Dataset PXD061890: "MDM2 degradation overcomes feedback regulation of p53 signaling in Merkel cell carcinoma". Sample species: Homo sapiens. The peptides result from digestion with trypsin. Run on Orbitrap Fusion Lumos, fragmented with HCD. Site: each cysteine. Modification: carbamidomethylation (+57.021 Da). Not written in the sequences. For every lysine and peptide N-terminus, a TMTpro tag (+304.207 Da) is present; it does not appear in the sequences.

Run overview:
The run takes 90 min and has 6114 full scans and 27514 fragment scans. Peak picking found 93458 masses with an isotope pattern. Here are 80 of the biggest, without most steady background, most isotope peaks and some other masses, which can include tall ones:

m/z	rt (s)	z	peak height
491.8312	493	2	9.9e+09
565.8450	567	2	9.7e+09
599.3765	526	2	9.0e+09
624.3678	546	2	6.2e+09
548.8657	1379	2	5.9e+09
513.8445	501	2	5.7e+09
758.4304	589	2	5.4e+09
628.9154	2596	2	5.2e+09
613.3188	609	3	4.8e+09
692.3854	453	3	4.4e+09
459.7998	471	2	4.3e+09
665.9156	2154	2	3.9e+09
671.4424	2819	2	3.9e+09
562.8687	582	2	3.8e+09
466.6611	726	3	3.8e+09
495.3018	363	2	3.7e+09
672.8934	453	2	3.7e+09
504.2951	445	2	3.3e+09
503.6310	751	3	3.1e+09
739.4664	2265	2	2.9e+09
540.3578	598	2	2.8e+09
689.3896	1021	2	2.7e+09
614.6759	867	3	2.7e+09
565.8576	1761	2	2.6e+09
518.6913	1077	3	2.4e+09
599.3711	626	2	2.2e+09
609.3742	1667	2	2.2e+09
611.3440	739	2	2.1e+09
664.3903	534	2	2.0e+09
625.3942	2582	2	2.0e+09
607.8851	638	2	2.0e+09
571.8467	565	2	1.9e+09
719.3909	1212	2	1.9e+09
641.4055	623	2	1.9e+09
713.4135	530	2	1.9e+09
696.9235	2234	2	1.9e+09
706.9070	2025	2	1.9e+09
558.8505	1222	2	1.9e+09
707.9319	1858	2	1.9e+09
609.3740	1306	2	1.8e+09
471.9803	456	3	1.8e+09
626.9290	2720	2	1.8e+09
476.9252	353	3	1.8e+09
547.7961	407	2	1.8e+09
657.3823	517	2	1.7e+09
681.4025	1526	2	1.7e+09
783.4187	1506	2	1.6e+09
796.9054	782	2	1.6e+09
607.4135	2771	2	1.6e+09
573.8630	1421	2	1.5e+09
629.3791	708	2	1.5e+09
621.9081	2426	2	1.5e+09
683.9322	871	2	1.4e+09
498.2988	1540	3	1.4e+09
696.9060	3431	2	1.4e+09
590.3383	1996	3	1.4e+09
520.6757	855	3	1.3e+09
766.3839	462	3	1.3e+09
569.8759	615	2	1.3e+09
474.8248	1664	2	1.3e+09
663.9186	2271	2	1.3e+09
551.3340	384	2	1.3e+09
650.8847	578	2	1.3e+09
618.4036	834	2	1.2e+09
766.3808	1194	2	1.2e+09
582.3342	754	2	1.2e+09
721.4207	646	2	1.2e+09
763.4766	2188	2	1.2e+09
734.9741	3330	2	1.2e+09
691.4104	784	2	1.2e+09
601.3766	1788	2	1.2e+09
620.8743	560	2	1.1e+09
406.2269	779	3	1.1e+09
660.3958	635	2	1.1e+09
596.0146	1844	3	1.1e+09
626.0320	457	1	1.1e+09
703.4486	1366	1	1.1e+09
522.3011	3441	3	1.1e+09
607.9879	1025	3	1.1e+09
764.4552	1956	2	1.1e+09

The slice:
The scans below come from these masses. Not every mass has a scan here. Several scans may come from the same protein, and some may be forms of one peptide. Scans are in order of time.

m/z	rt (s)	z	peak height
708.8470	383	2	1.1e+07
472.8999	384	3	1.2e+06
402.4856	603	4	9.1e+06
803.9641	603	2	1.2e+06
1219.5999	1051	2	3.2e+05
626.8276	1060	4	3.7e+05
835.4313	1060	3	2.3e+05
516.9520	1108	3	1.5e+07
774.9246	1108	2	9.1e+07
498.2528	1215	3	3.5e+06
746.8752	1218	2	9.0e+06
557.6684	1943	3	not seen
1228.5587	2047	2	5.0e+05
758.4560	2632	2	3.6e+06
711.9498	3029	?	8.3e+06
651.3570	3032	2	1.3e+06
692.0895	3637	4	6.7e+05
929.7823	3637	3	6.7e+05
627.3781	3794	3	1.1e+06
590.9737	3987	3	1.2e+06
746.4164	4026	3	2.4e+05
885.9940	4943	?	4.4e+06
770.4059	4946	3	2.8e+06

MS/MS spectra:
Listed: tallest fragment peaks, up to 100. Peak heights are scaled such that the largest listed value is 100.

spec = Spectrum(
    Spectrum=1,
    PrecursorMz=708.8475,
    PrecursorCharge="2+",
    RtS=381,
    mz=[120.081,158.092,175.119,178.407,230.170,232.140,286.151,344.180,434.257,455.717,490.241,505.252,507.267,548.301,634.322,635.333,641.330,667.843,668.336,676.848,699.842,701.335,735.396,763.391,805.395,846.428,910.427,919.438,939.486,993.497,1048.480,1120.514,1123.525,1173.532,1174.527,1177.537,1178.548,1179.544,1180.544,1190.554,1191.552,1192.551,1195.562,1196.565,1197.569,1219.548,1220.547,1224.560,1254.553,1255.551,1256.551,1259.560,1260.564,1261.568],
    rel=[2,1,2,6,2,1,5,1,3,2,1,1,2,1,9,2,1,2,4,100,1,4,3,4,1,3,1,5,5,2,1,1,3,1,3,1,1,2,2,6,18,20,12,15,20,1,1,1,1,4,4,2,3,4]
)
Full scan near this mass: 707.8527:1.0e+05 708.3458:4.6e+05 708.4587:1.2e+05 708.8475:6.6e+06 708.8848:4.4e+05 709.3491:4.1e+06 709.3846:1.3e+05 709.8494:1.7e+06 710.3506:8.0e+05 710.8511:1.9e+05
Best hit: ENSQM[+15.9949]FQGR
Estimated confidence: very likely
Assignments: 676.848: precursor-CH4SO^2, 919.438: y8-CH4SO, 763.391: b4, 434.257: b1, 846.428: b5-CH4SO, 735.396: a4, 175.119: y1, 507.267: y4, 993.497: b6-CH4SO, 120.081: Imm-F, 635.333: b3, 548.301: b2, 910.427: b5, 805.395: y7-CH4SO, 1224.560: b8-H2O, 699.842: precursor-H2O^2, 232.140: y2, 490.241: y4-NH3, 158.092: y1-NH3

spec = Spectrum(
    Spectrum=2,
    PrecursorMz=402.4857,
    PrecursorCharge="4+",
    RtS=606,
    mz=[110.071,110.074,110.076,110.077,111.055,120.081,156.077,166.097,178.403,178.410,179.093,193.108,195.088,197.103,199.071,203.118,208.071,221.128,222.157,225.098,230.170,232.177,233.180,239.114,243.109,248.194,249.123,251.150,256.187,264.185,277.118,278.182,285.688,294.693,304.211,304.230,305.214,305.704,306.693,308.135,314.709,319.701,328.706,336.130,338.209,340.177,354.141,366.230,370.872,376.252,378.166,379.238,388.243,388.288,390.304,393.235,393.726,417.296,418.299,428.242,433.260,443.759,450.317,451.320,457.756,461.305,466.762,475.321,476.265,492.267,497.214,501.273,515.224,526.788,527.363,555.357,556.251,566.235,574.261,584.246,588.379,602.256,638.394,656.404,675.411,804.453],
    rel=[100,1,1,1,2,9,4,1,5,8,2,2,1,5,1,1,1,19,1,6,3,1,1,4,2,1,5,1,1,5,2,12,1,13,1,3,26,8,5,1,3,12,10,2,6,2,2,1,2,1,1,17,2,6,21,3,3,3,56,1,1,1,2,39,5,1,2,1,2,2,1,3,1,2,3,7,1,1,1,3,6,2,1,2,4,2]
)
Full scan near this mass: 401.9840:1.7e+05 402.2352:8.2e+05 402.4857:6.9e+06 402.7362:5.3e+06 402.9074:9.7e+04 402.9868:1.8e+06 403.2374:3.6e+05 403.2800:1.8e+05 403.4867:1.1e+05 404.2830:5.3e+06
Best hit: LHTFESHK
Estimated confidence: near certain
Assignments: 110.071: Imm-H, 418.299: b1, 451.320: y1, 305.214: tag ion, 390.304: a1, 221.128: TF-CO internal, 294.693: y2^2, 278.182: b2^2, 319.701: b3-H2O^2, 328.706: b3^2, 120.081: Imm-F, 555.357: b2, 338.209: y3^2, 225.098: SH internal, 588.379: y2, 249.123: TF internal, 457.756: b5-H2O^2, 197.103: SH-CO internal, 675.411: y3, 239.114: HT internal, 393.235: b4-H2O^2, 501.273: b6-H2O^2, 527.363: a2, 393.726: y4-H2O^2, 277.118: FE internal, 466.762: b5^2, 476.265: y5^2, 526.788: y6^2, 656.404: b3, 354.141: ESH internal, 336.130: ESH-H2O internal, 804.453: y4, 638.394: b3-H2O, 378.166: TFE internal, 515.224: HTFE internal

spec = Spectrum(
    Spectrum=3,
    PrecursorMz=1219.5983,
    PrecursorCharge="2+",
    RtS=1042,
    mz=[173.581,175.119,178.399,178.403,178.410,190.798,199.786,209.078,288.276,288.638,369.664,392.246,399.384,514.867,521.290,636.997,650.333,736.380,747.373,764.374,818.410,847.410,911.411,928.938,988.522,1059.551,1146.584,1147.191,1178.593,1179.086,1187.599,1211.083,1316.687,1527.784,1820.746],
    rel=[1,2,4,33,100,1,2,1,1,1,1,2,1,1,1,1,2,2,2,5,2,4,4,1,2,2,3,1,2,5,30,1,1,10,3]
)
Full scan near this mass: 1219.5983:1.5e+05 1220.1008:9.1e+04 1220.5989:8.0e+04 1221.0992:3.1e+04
Best hit: SEENM[+15.9949]PGGGLSAGLASANSNVR
Estimated confidence: near certain
Assignments: 1187.599: precursor-CH4SO^2, 1527.784: y17, 764.374: b4, 847.410: b5-CH4SO, 911.411: b5, 1146.584: y12, 818.410: y8, 392.246: b1, 988.522: y10, 175.119: y1, 747.373: y7, 736.380: a4, 1059.551: y11, 650.333: b3, 1316.687: y14, 521.290: b2, 1211.083: precursor-NH3^2

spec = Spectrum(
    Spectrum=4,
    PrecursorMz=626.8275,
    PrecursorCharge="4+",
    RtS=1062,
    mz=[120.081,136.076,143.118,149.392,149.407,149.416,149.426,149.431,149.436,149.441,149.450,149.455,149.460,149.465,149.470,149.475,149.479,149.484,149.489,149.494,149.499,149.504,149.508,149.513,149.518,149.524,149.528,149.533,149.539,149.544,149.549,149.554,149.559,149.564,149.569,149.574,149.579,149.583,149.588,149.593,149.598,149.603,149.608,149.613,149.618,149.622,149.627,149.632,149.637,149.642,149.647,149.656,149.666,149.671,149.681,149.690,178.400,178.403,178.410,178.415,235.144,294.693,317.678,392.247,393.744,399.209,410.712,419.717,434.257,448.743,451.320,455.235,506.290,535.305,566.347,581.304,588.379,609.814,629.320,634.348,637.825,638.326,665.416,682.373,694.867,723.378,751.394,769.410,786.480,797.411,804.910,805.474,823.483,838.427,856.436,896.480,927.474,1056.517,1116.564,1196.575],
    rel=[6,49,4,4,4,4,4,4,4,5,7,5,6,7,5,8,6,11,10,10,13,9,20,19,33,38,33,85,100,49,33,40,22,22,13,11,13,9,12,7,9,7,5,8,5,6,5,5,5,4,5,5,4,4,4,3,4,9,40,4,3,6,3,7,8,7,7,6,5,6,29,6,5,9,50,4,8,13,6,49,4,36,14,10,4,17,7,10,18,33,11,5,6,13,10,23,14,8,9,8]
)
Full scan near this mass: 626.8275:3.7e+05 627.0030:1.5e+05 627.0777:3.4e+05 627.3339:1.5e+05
Best hit: SNQYVYGIGGGTGCPTHK
Estimated confidence: near certain
Assignments: 634.348: b3, 136.076: Imm-Y, 638.326: y10^2, 797.411: b4, 451.320: y1, 896.480: b5, 786.480: y4, 723.378: y12^2, 609.814: y9^2, 804.910: y13^2, 1116.564: b7, 393.744: y4^2, 588.379: y2, 392.247: b1, 629.320: y10-H2O^2, 294.693: y2^2, 506.290: b2, 694.867: y11^2, 581.304: y8^2

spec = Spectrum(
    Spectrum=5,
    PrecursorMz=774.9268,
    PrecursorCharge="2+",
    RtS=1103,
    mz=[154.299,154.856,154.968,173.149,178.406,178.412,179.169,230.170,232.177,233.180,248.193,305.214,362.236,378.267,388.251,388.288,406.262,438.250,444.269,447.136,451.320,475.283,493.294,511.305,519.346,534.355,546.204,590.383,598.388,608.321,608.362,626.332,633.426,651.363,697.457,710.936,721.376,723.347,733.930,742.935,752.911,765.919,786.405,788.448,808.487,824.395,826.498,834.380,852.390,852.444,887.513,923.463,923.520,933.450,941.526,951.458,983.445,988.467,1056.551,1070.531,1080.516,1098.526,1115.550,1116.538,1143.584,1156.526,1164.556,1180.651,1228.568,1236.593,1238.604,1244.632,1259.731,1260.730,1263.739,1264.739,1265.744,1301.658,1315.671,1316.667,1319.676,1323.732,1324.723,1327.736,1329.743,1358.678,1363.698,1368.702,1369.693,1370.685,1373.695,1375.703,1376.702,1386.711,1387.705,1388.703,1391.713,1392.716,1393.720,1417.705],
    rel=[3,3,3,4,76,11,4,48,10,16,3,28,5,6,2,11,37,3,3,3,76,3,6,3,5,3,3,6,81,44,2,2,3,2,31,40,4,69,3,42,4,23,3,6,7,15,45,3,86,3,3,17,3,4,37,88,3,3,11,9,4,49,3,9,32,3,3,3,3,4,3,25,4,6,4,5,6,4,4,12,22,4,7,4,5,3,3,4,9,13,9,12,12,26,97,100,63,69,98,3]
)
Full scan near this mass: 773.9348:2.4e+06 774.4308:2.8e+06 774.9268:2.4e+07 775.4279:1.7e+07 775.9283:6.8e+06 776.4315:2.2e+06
Best hit: TSDDEVFK
Estimated confidence: near certain
Assignments: 951.458: b6, 852.390: b5, 598.388: y2, 451.320: y1, 723.347: b4, 1098.526: b7, 826.498: y4, 608.321: b3, 941.526: y5, 406.262: b1, 1143.584: y7, 697.457: y3, 305.214: tag ion, 765.919: precursor-H2O^2, 923.463: a6, 824.395: a5, 1056.551: y6, 1070.531: a7, 808.487: y4-H2O, 493.294: b2, 378.267: a1, 1080.516: b7-H2O, 933.450: b6-H2O, 475.283: b2-H2O, 447.136: SDDE internal, 834.380: b5-H2O, 923.520: y5-H2O

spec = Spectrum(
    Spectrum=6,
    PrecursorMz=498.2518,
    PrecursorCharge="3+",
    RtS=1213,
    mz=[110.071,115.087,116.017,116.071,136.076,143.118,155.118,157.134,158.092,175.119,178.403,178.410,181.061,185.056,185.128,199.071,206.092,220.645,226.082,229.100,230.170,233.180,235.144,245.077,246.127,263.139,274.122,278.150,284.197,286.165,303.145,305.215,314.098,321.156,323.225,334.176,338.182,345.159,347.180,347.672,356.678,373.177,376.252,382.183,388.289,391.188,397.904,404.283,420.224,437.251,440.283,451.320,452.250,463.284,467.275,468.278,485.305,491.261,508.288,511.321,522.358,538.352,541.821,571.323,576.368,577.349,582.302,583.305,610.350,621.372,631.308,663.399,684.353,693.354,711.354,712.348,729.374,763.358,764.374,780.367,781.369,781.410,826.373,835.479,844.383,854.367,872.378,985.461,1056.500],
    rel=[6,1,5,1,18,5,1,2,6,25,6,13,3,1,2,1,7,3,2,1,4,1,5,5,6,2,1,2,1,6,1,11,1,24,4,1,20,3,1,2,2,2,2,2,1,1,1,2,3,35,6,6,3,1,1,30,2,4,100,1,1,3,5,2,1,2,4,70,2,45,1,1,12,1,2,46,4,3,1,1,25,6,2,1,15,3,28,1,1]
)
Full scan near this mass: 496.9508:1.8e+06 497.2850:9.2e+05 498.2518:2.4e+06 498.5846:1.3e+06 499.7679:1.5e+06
Best hit: YDECLAVYR
Estimated confidence: near certain
Assignments: 508.288: y4, 583.305: b2, 712.348: b3, 621.372: y5, 437.251: y3, 468.278: b1, 872.378: b4, 175.119: y1, 321.156: y2-NH3, 338.182: y2, 136.076: Imm-Y, 844.383: a4, 684.353: a3, 305.215: tag ion, 246.127: CL-CO internal, 440.283: a1, 781.410: y6, 158.092: y1-NH3, 245.077: DE internal, 235.144: VY-CO internal, 491.261: y4-NH3, 345.159: CLA internal, 420.224: y3-NH3, 854.367: b4-H2O, 157.134: LA-CO internal, 185.128: LA internal, 263.139: VY internal, 985.461: b5, 274.122: CL internal, 764.374: y6-NH3, 334.176: AVY internal, 1056.500: b6, 284.197: LAV internal

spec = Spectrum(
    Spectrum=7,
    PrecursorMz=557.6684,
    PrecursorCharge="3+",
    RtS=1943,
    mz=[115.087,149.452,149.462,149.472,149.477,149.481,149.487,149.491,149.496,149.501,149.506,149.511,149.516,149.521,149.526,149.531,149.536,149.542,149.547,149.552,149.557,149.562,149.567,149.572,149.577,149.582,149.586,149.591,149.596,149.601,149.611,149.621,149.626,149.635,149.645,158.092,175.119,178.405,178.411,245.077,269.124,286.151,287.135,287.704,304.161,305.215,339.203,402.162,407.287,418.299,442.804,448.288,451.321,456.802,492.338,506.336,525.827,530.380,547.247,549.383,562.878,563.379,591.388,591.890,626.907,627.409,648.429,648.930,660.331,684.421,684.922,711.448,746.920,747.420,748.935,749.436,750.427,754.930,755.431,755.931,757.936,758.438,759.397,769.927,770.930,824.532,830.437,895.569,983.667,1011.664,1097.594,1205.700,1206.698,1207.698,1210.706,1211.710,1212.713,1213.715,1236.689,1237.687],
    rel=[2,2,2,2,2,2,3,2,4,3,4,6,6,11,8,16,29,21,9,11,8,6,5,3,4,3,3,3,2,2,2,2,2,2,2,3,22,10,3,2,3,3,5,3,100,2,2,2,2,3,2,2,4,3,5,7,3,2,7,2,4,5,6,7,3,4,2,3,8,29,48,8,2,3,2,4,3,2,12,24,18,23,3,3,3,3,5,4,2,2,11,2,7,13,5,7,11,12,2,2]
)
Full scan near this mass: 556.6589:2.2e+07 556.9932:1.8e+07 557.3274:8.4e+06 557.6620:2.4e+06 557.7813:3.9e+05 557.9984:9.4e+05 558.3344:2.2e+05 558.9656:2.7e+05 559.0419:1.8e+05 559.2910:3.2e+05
Best hit: LRPGLAVLGADER
Estimated confidence: near certain
Assignments: 304.161: y2, 684.922: b11^2 13C, 684.421: b11^2, 175.119: y1, 1097.594: y11, 660.331: y6, 711.448: b4-NH3, 547.247: y5, 506.336: b7^2, 591.890: b9^2 13C, 591.388: b9^2, 830.437: y8, 287.135: y2-NH3, 563.379: b8^2 13C, 895.569: b6-NH3, 627.409: b10^2 13C, 562.878: b8^2, 158.092: y1-NH3, 286.151: y2-H2O, 418.299: b1, 456.802: b6^2, 759.397: y7, 287.704: b2^2, 626.907: b10^2, 824.532: b5-NH3, 448.288: b6-NH3^2, 1011.664: b7, 305.215: tag ion, 402.162: y3-NH3, 983.667: a7, 339.203: PGLA internal, 748.935: b12^2

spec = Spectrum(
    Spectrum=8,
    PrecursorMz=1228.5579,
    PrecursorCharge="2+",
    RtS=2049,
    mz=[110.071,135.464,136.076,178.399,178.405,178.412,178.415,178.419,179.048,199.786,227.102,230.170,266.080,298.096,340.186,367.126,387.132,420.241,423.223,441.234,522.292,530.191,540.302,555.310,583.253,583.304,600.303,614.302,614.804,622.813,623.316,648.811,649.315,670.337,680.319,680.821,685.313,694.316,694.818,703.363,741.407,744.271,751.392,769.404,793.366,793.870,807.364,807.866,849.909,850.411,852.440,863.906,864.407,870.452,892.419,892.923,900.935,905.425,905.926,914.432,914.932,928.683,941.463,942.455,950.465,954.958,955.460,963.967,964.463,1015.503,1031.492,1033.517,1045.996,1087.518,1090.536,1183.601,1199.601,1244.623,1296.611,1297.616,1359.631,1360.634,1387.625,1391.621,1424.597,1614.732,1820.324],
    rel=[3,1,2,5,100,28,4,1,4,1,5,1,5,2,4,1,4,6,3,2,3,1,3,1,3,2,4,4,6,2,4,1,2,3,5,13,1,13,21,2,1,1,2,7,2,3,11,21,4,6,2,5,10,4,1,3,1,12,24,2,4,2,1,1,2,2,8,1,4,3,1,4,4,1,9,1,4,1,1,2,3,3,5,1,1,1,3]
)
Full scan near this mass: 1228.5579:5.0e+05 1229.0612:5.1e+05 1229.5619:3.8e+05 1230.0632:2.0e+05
Best hit: DYSVTYGHCPEITVYTSC
Estimated confidence: near certain
Assignments: 905.926: b13-H2O^2 13C, 694.818: b9^2 13C, 694.316: b9^2, 905.425: b13-H2O^2, 807.364: b11^2, 864.407: b12^2 13C, 1090.536: b7, 769.404: b4, 420.241: b1, 266.080: y2, 863.906: b12^2, 1387.625: b9, 387.132: CPE internal, 870.452: b5, 179.048: y1, 1033.517: b6, 340.186: PEI internal, 1360.634: a9 13C, 1359.631: a9, 1015.503: b6-H2O, 670.337: b3, 110.071: Imm-H, 540.302: PEITV internal, 583.304: b2, 852.440: b5-H2O, 954.958: b14-H2O^2, 751.392: b4-H2O, 136.076: Imm-Y, 441.234: PEIT internal, 914.432: b13^2, 703.363: PEITVY internal, 685.313: b9-H2O^2, 367.126: y3, 963.967: b14^2, 555.310: a2, 741.407: a4, 530.191: y4

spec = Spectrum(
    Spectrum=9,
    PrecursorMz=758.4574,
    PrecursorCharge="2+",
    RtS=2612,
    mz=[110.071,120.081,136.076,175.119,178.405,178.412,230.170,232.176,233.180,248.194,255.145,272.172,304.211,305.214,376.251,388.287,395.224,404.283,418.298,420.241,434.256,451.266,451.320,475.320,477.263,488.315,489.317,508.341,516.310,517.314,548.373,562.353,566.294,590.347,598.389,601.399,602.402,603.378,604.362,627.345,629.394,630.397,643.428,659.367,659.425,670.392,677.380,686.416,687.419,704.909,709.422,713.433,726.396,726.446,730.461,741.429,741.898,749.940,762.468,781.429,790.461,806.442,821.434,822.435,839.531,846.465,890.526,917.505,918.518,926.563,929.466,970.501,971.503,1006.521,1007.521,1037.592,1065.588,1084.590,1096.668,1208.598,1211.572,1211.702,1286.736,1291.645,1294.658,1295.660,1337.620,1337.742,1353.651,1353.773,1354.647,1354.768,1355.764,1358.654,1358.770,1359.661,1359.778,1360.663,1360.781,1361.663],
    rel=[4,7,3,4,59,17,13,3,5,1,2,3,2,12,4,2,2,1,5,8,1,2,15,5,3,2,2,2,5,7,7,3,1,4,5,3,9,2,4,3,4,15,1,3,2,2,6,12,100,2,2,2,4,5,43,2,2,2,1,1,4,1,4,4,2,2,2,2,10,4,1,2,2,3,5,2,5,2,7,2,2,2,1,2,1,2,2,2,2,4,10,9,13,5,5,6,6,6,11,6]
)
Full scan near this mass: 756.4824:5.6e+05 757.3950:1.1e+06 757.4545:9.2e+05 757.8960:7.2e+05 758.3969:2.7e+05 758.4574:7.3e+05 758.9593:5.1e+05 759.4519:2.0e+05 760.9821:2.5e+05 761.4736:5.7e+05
Best hit: DGLSLQFK
Estimated confidence: near certain
Assignments: 451.320: y1, 305.214: tag ion, 918.518: b6, 420.241: b1, 120.081: Imm-F, 1096.668: y7, 677.380: b4, 1065.588: b7, 598.389: y2, 726.446: y3, 926.563: y5, 590.347: b3, 790.461: b5, 477.263: b2, 562.353: a3, 659.367: b4-H2O, 839.531: y4, 749.940: precursor-NH3^2, 890.526: a6, 709.422: y3-NH3, 1037.592: a7, 762.468: a5

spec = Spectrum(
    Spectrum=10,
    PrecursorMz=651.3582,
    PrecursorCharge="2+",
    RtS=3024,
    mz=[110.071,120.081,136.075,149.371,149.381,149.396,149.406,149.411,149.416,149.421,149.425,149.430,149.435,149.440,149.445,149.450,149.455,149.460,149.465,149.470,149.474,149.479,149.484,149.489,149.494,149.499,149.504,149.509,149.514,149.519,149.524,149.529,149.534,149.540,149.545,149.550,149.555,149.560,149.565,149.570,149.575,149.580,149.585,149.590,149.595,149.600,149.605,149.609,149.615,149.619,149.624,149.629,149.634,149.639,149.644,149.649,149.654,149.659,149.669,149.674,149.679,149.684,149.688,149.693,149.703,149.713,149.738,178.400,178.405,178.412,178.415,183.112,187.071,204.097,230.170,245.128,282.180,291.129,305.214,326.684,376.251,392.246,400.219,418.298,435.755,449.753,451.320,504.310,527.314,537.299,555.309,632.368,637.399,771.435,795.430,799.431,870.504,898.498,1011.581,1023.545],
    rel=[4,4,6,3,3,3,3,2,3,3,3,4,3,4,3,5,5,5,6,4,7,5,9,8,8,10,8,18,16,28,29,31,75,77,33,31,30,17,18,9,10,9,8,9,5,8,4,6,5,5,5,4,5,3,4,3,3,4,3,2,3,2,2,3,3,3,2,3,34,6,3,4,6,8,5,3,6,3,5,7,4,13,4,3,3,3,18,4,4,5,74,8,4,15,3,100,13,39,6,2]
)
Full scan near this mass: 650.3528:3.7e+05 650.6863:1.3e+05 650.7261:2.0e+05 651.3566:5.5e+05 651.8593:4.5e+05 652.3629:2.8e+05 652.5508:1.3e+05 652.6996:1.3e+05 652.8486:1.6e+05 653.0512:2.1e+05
Best hit: SYPFVLSAN
Estimated confidence: near certain
Assignments: 799.431: b4, 555.309: b2, 898.498: b5, 771.435: a4, 392.246: b1, 870.504: a5, 204.097: y2, 136.075: Imm-Y, 187.071: y2-NH3, 1011.581: b6, 305.214: tag ion, 537.299: b2-H2O, 527.314: a2, 120.081: Imm-F, 291.129: y3

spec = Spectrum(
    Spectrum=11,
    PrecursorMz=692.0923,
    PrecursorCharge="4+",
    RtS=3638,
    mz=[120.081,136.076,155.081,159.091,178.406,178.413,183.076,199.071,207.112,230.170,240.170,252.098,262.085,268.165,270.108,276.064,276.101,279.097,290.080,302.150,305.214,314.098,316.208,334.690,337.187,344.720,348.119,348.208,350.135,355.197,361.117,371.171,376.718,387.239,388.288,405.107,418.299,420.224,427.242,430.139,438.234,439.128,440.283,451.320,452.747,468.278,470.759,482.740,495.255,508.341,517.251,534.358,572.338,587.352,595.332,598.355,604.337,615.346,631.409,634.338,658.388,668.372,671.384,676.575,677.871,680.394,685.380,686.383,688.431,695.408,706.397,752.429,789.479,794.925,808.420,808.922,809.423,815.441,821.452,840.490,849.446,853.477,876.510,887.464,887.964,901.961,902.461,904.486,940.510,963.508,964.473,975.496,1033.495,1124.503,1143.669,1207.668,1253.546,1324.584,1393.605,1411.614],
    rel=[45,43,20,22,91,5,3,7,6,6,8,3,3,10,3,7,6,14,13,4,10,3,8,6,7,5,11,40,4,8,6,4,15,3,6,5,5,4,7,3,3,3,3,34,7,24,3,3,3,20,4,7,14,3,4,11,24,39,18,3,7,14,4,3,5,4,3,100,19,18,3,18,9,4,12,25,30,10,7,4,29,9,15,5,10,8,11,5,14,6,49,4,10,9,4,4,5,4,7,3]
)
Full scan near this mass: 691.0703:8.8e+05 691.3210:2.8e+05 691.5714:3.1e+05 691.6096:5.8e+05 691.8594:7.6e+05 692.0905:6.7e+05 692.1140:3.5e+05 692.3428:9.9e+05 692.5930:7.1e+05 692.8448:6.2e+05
Best hit: YFAYDCEASFPGISTGPM[+15.9949]K
Estimated confidence: near certain
Assignments: 686.383: b3, 964.473: b5, 120.081: Imm-F, 136.076: Imm-Y, 348.208: y3^2, 615.346: b2, 451.320: y1, 849.446: b4, 468.278: b1, 604.337: y9^2, 155.081: PG internal, 688.431: y4-CH4SO, 695.408: y3, 631.409: y3-CH4SO, 752.429: y4, 376.718: y4^2, 876.510: y6-CH4SO, 279.097: YD internal, 572.338: y9-CH4SO^2, 668.372: b3-H2O, 940.510: y6, 290.080: CE internal, 598.355: y2, 268.165: PGI internal, 305.214: tag ion, 789.479: y5-CH4SO, 1124.503: b6, 853.477: y5, 355.197: PGIS internal, 316.208: y3-CH4SO^2, 534.358: y2-CH4SO, 821.452: a4, 658.388: a3, 276.064: DC internal, 1393.605: b9-H2O, 427.242: y5^2, 361.117: CEA internal, 1253.546: b7, 677.871: y10^2, 405.107: DCE internal, 344.720: y4-CH4SO^2, 1143.669: y9-CH4SO, 302.150: FPG internal, 350.135: AYD internal, 1324.584: b8, 1207.668: y9, 595.332: y9-H2O^2, 440.283: a1, 470.759: y6^2, 262.085: CE-CO internal, 1411.614: b9, 439.128: YDC internal, 587.352: a2

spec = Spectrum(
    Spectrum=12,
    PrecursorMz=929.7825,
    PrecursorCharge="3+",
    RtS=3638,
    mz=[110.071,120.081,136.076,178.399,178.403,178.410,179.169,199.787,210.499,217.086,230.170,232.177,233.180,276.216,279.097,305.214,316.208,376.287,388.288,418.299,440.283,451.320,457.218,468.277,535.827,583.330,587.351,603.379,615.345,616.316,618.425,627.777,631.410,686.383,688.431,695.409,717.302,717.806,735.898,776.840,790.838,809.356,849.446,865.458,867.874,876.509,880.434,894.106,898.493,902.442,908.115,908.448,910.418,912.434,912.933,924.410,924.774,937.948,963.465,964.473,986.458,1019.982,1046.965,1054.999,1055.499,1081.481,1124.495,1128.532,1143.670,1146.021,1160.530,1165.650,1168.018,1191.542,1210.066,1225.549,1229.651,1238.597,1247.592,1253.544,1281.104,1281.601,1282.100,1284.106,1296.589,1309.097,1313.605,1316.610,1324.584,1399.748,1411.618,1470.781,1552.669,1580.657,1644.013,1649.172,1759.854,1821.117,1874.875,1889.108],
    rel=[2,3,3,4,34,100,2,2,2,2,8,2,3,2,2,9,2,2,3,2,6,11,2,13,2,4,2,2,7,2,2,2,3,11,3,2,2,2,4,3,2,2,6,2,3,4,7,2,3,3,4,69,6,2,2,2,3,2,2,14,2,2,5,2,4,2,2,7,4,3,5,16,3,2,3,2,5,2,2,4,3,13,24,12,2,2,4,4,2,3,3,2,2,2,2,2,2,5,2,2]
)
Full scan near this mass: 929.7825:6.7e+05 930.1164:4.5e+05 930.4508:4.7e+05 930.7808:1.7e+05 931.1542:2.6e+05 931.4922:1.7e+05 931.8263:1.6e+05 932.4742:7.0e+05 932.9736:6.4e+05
Best hit: not identified

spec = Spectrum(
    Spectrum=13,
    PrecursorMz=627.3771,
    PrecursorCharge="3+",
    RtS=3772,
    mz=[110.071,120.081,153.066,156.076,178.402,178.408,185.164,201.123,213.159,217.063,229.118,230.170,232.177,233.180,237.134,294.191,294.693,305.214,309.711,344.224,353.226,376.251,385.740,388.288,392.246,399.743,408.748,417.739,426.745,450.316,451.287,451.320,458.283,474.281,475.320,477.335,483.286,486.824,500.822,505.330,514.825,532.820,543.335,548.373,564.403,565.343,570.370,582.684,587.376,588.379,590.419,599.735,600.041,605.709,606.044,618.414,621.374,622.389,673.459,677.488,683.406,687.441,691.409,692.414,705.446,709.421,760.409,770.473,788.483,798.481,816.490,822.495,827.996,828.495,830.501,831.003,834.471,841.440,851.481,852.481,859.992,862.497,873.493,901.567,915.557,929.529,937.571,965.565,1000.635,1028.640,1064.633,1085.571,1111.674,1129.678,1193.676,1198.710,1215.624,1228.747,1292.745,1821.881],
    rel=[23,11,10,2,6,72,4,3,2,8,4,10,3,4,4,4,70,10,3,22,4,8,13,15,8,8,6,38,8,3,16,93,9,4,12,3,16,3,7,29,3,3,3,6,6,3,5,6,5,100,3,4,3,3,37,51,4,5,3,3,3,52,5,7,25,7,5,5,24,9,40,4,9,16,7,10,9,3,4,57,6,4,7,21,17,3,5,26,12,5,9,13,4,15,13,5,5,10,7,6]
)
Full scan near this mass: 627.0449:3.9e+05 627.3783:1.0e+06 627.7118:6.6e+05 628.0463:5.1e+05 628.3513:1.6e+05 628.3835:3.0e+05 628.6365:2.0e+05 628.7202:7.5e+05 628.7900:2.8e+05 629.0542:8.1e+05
Best hit: SLLSM[+15.9949]LVEVHK
Estimated confidence: near certain
Assignments: 588.379: y2, 451.320: y1, 294.693: y2^2, 852.481: b5, 687.441: y3, 618.414: b3, 816.490: y4, 606.044: precursor-CH4SO^3, 505.330: b2, 965.565: b6, 705.446: b4, 788.483: b5-CH4SO, 110.071: Imm-H, 344.224: y3^2, 901.567: b6-CH4SO, 915.557: y5, 1129.678: b8-CH4SO, 1193.676: b8, 1000.635: b7-CH4SO, 305.214: tag ion, 1228.747: b9-CH4SO, 834.471: b5-H2O, 458.283: y5^2, 798.481: y4-H2O, 1064.633: b7, 399.743: y4-H2O^2, 392.246: b1, 1292.745: b9, 408.748: y4^2, 1198.710: y8-CH4SO, 570.370: y2-H2O, 1028.640: y6, 937.571: a6, 237.134: VH internal, 229.118: VE internal, 621.374: precursor-H2O^3, 185.164: LV-CO internal, 1111.674: y7-CH4SO, 201.123: LS internal, 477.335: a2, 514.825: y6^2, 590.419: a3, 213.159: LV internal

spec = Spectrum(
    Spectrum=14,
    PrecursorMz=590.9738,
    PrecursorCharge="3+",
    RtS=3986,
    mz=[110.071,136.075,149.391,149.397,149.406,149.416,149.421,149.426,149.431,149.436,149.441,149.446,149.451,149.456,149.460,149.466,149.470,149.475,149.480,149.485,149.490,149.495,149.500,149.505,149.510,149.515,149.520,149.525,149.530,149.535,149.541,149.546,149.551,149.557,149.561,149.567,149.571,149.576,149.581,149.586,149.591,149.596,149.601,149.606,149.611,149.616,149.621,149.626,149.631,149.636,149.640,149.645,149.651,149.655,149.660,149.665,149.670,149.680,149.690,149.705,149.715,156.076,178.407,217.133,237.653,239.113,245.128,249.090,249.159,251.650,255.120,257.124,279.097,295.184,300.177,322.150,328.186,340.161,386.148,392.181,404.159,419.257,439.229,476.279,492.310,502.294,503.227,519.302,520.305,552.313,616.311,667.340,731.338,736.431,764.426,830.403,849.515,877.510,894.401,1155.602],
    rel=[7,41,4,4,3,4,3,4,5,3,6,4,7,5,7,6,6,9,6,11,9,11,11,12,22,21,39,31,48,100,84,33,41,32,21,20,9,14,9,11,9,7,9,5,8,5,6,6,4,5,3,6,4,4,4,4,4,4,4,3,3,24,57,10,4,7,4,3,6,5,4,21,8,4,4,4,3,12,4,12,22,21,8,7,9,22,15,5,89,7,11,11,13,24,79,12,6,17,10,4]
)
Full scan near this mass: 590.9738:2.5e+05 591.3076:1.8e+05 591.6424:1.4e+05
Best hit: NTPFLYDLVM[+15.9949]TH
Estimated confidence: near certain
Assignments: 520.305: b2, 764.426: b4, 136.075: Imm-Y, 156.076: y1, 736.431: a4, 502.294: b2-H2O, 404.159: y3, 257.124: y2, 419.257: b1, 877.510: b5, 503.227: y4, 731.338: y6, 340.161: y3-CH4SO, 392.181: LYD internal, 830.403: y7-CH4SO, 616.311: y5, 667.340: y6-CH4SO, 894.401: y7, 492.310: a2, 439.229: y4-CH4SO, 110.071: Imm-H, 239.113: y2-H2O, 552.313: y5-CH4SO, 849.515: a5, 386.148: y3-H2O, 1155.602: b7, 328.186: DLV internal

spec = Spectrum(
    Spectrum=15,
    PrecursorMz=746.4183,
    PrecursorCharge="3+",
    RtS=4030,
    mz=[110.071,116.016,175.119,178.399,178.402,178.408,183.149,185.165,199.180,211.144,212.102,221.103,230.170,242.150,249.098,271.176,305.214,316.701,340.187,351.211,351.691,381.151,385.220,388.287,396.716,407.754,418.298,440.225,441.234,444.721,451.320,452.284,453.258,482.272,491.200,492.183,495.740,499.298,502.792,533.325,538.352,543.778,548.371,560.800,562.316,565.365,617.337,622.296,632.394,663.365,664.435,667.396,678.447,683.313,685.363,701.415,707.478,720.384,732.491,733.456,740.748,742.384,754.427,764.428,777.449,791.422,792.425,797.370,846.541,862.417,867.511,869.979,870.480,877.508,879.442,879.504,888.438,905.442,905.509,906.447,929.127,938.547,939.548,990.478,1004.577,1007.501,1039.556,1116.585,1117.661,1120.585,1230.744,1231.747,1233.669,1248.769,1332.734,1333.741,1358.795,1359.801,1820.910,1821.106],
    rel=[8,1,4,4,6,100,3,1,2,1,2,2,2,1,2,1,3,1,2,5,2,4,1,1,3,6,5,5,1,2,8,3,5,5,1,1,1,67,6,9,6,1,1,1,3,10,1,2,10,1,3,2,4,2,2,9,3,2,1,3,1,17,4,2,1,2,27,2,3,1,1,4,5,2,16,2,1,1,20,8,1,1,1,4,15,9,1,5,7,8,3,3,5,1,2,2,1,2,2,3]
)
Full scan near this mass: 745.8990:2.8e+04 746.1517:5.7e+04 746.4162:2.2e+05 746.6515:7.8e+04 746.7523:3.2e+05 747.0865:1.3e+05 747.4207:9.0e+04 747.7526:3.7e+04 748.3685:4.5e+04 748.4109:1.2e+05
Best hit: IDVCIVLLQHGADPNIR
Estimated confidence: near certain
Assignments: 499.298: y4, 792.425: b4, 905.509: b5, 742.384: y7, 879.442: y8, 1004.577: b6, 632.394: b3, 1007.501: y9, 533.325: b2, 1120.585: y10, 110.071: Imm-H, 1117.661: b7, 440.225: y8^2, 418.298: b1, 1233.669: y11, 482.272: y4-NH3, 870.480: b13^2 13C, 175.119: y1, 381.151: HGAD internal, 869.979: b13^2, 990.478: y9-NH3, 1231.747: b8 13C, 305.214: tag ion, 1230.744: b8, 1333.741: y12 13C, 1332.734: y12, 685.363: y6, 212.102: PN internal, 764.428: a4, 877.508: a5, 1359.801: b9 13C, 740.748: precursor-NH3^3, 1358.795: b9, 617.337: y11^2, 271.176: y2-NH3, 385.220: y3-NH3, 495.740: y9-NH3^2, 560.800: y10^2, 862.417: y8-NH3, 242.150: LQ internal

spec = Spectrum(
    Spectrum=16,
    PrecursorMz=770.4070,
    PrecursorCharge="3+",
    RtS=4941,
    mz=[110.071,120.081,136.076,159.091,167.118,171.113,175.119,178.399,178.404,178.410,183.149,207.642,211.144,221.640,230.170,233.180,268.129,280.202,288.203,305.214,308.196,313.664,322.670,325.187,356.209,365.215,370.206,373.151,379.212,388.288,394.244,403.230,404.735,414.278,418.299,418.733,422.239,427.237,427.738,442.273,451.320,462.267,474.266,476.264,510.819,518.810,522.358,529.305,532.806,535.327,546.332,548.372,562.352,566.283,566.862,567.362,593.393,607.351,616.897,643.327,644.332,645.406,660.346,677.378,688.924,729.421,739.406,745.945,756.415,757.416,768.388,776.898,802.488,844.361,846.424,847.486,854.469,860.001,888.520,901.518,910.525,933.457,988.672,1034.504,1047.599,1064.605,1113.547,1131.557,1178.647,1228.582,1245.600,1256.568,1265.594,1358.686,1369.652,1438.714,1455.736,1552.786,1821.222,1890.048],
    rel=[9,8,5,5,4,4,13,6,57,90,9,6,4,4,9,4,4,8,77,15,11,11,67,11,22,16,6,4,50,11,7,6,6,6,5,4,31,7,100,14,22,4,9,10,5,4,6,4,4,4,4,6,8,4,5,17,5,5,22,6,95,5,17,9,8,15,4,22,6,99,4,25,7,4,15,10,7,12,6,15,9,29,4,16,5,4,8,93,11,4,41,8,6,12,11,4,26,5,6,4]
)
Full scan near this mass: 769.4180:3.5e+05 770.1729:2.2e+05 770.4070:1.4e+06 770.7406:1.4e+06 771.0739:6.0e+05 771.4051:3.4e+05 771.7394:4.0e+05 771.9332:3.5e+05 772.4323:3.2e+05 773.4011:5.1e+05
Best hit: HSDLPPLNPTSWWADLR
Estimated confidence: near certain
Assignments: 427.738: b5^2, 757.416: b4, 644.332: b3, 1131.557: y9, 288.203: y2, 322.670: b3^2, 379.212: b4^2, 1245.600: y10, 422.239: PPLN internal, 933.457: y7, 1455.736: y12, 776.898: y13^2, 660.346: y5, 1034.504: y8, 729.421: a4, 846.424: y6, 305.214: tag ion, 442.273: b1, 175.119: y1, 1358.686: y11, 325.187: PLN internal, 313.664: b3-H2O^2, 1178.647: b8, 308.196: LPP internal, 476.264: b6^2, 110.071: Imm-H, 474.266: y4, 183.149: LP-CO internal, 1113.547: y9-H2O, 854.469: b5, 414.278: a1, 403.230: y3, 370.206: b4-H2O^2, 1552.786: y13, 159.091: Imm-W, 739.406: b4-H2O, 532.806: b7^2, 373.151: WAD internal, 1228.582: y10-NH3, 221.640: b1^2, 1438.714: y12-NH3, 211.144: LP internal, 566.283: y9^2, 529.305: b2, 418.733: b5-H2O^2, 1064.605: b7, 768.388: y13-NH3^2

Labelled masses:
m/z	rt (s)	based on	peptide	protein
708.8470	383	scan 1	ENSQM[+15.9949]FQGR	CPD
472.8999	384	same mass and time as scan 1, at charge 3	ENSQM[+15.9949]FQGR	CPD
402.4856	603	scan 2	LHTFESHK	RBBP7
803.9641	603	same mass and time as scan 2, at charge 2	LHTFESHK	RBBP7
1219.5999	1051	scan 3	SEENM[+15.9949]PGGGLSAGLASANSNVR	RALGAPA1
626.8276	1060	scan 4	SNQYVYGIGGGTGCPTHK	TNKS
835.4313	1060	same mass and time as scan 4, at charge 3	SNQYVYGIGGGTGCPTHK	TNKS
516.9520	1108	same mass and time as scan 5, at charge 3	TSDDEVFK	CPD
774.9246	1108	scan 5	TSDDEVFK	CPD
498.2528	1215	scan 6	YDECLAVYR	SRP72
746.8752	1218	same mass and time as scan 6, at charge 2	YDECLAVYR	SRP72
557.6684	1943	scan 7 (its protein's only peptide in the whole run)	LRPGLAVLGADER	HAGHL (rests on one peptide)
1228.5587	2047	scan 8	DYSVTYGHCPEITVYTSC	CPD
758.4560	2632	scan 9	DGLSLQFK	RALGAPA1
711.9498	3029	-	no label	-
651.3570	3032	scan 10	SYPFVLSAN	CPD
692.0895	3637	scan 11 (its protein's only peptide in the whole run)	YFAYDCEASFPGISTGPM[+15.9949]K	LAMB1 (rests on one peptide)
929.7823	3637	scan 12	no label	-
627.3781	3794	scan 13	SLLSM[+15.9949]LVEVHK	CPD
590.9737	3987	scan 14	NTPFLYDLVM[+15.9949]TH	RBBP7 (or a close relative)
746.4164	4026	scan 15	IDVCIVLLQHGADPNIR	TNKS
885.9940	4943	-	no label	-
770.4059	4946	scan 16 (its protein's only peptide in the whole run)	HSDLPPLNPTSWWADLR	SPNS1 (rests on one peptide)

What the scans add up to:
- Scans 1, 5, 8, 10 and 13: 5 peptides of Carboxypeptidase D (CPD, O75976). These scans cover residues 282-289, 661-669, 710-718, 1167-1184 and 1203-1213 of its 1380 residues.
- Scans 2 and 14: 2 peptides of Histone-binding protein RBBP7 (RBBP7, Q16576). These scans cover residues 26-37 and 309-316 of its 425 residues. 1 of the peptides could also come from a close relative.
- Scans 3 and 9: 2 peptides of Ral GTPase-activating protein subunit alpha-1 (RALGAPA1, Q6GYQ0). These scans cover residues 1575-1596 and 1655-1662 of its 2036 residues.
- Scans 4 and 15: 2 peptides of Poly [ADP-ribose] polymerase tankyrase-1 (TNKS, O95271). These scans cover residues 295-311 and 1221-1238 of its 1327 residues.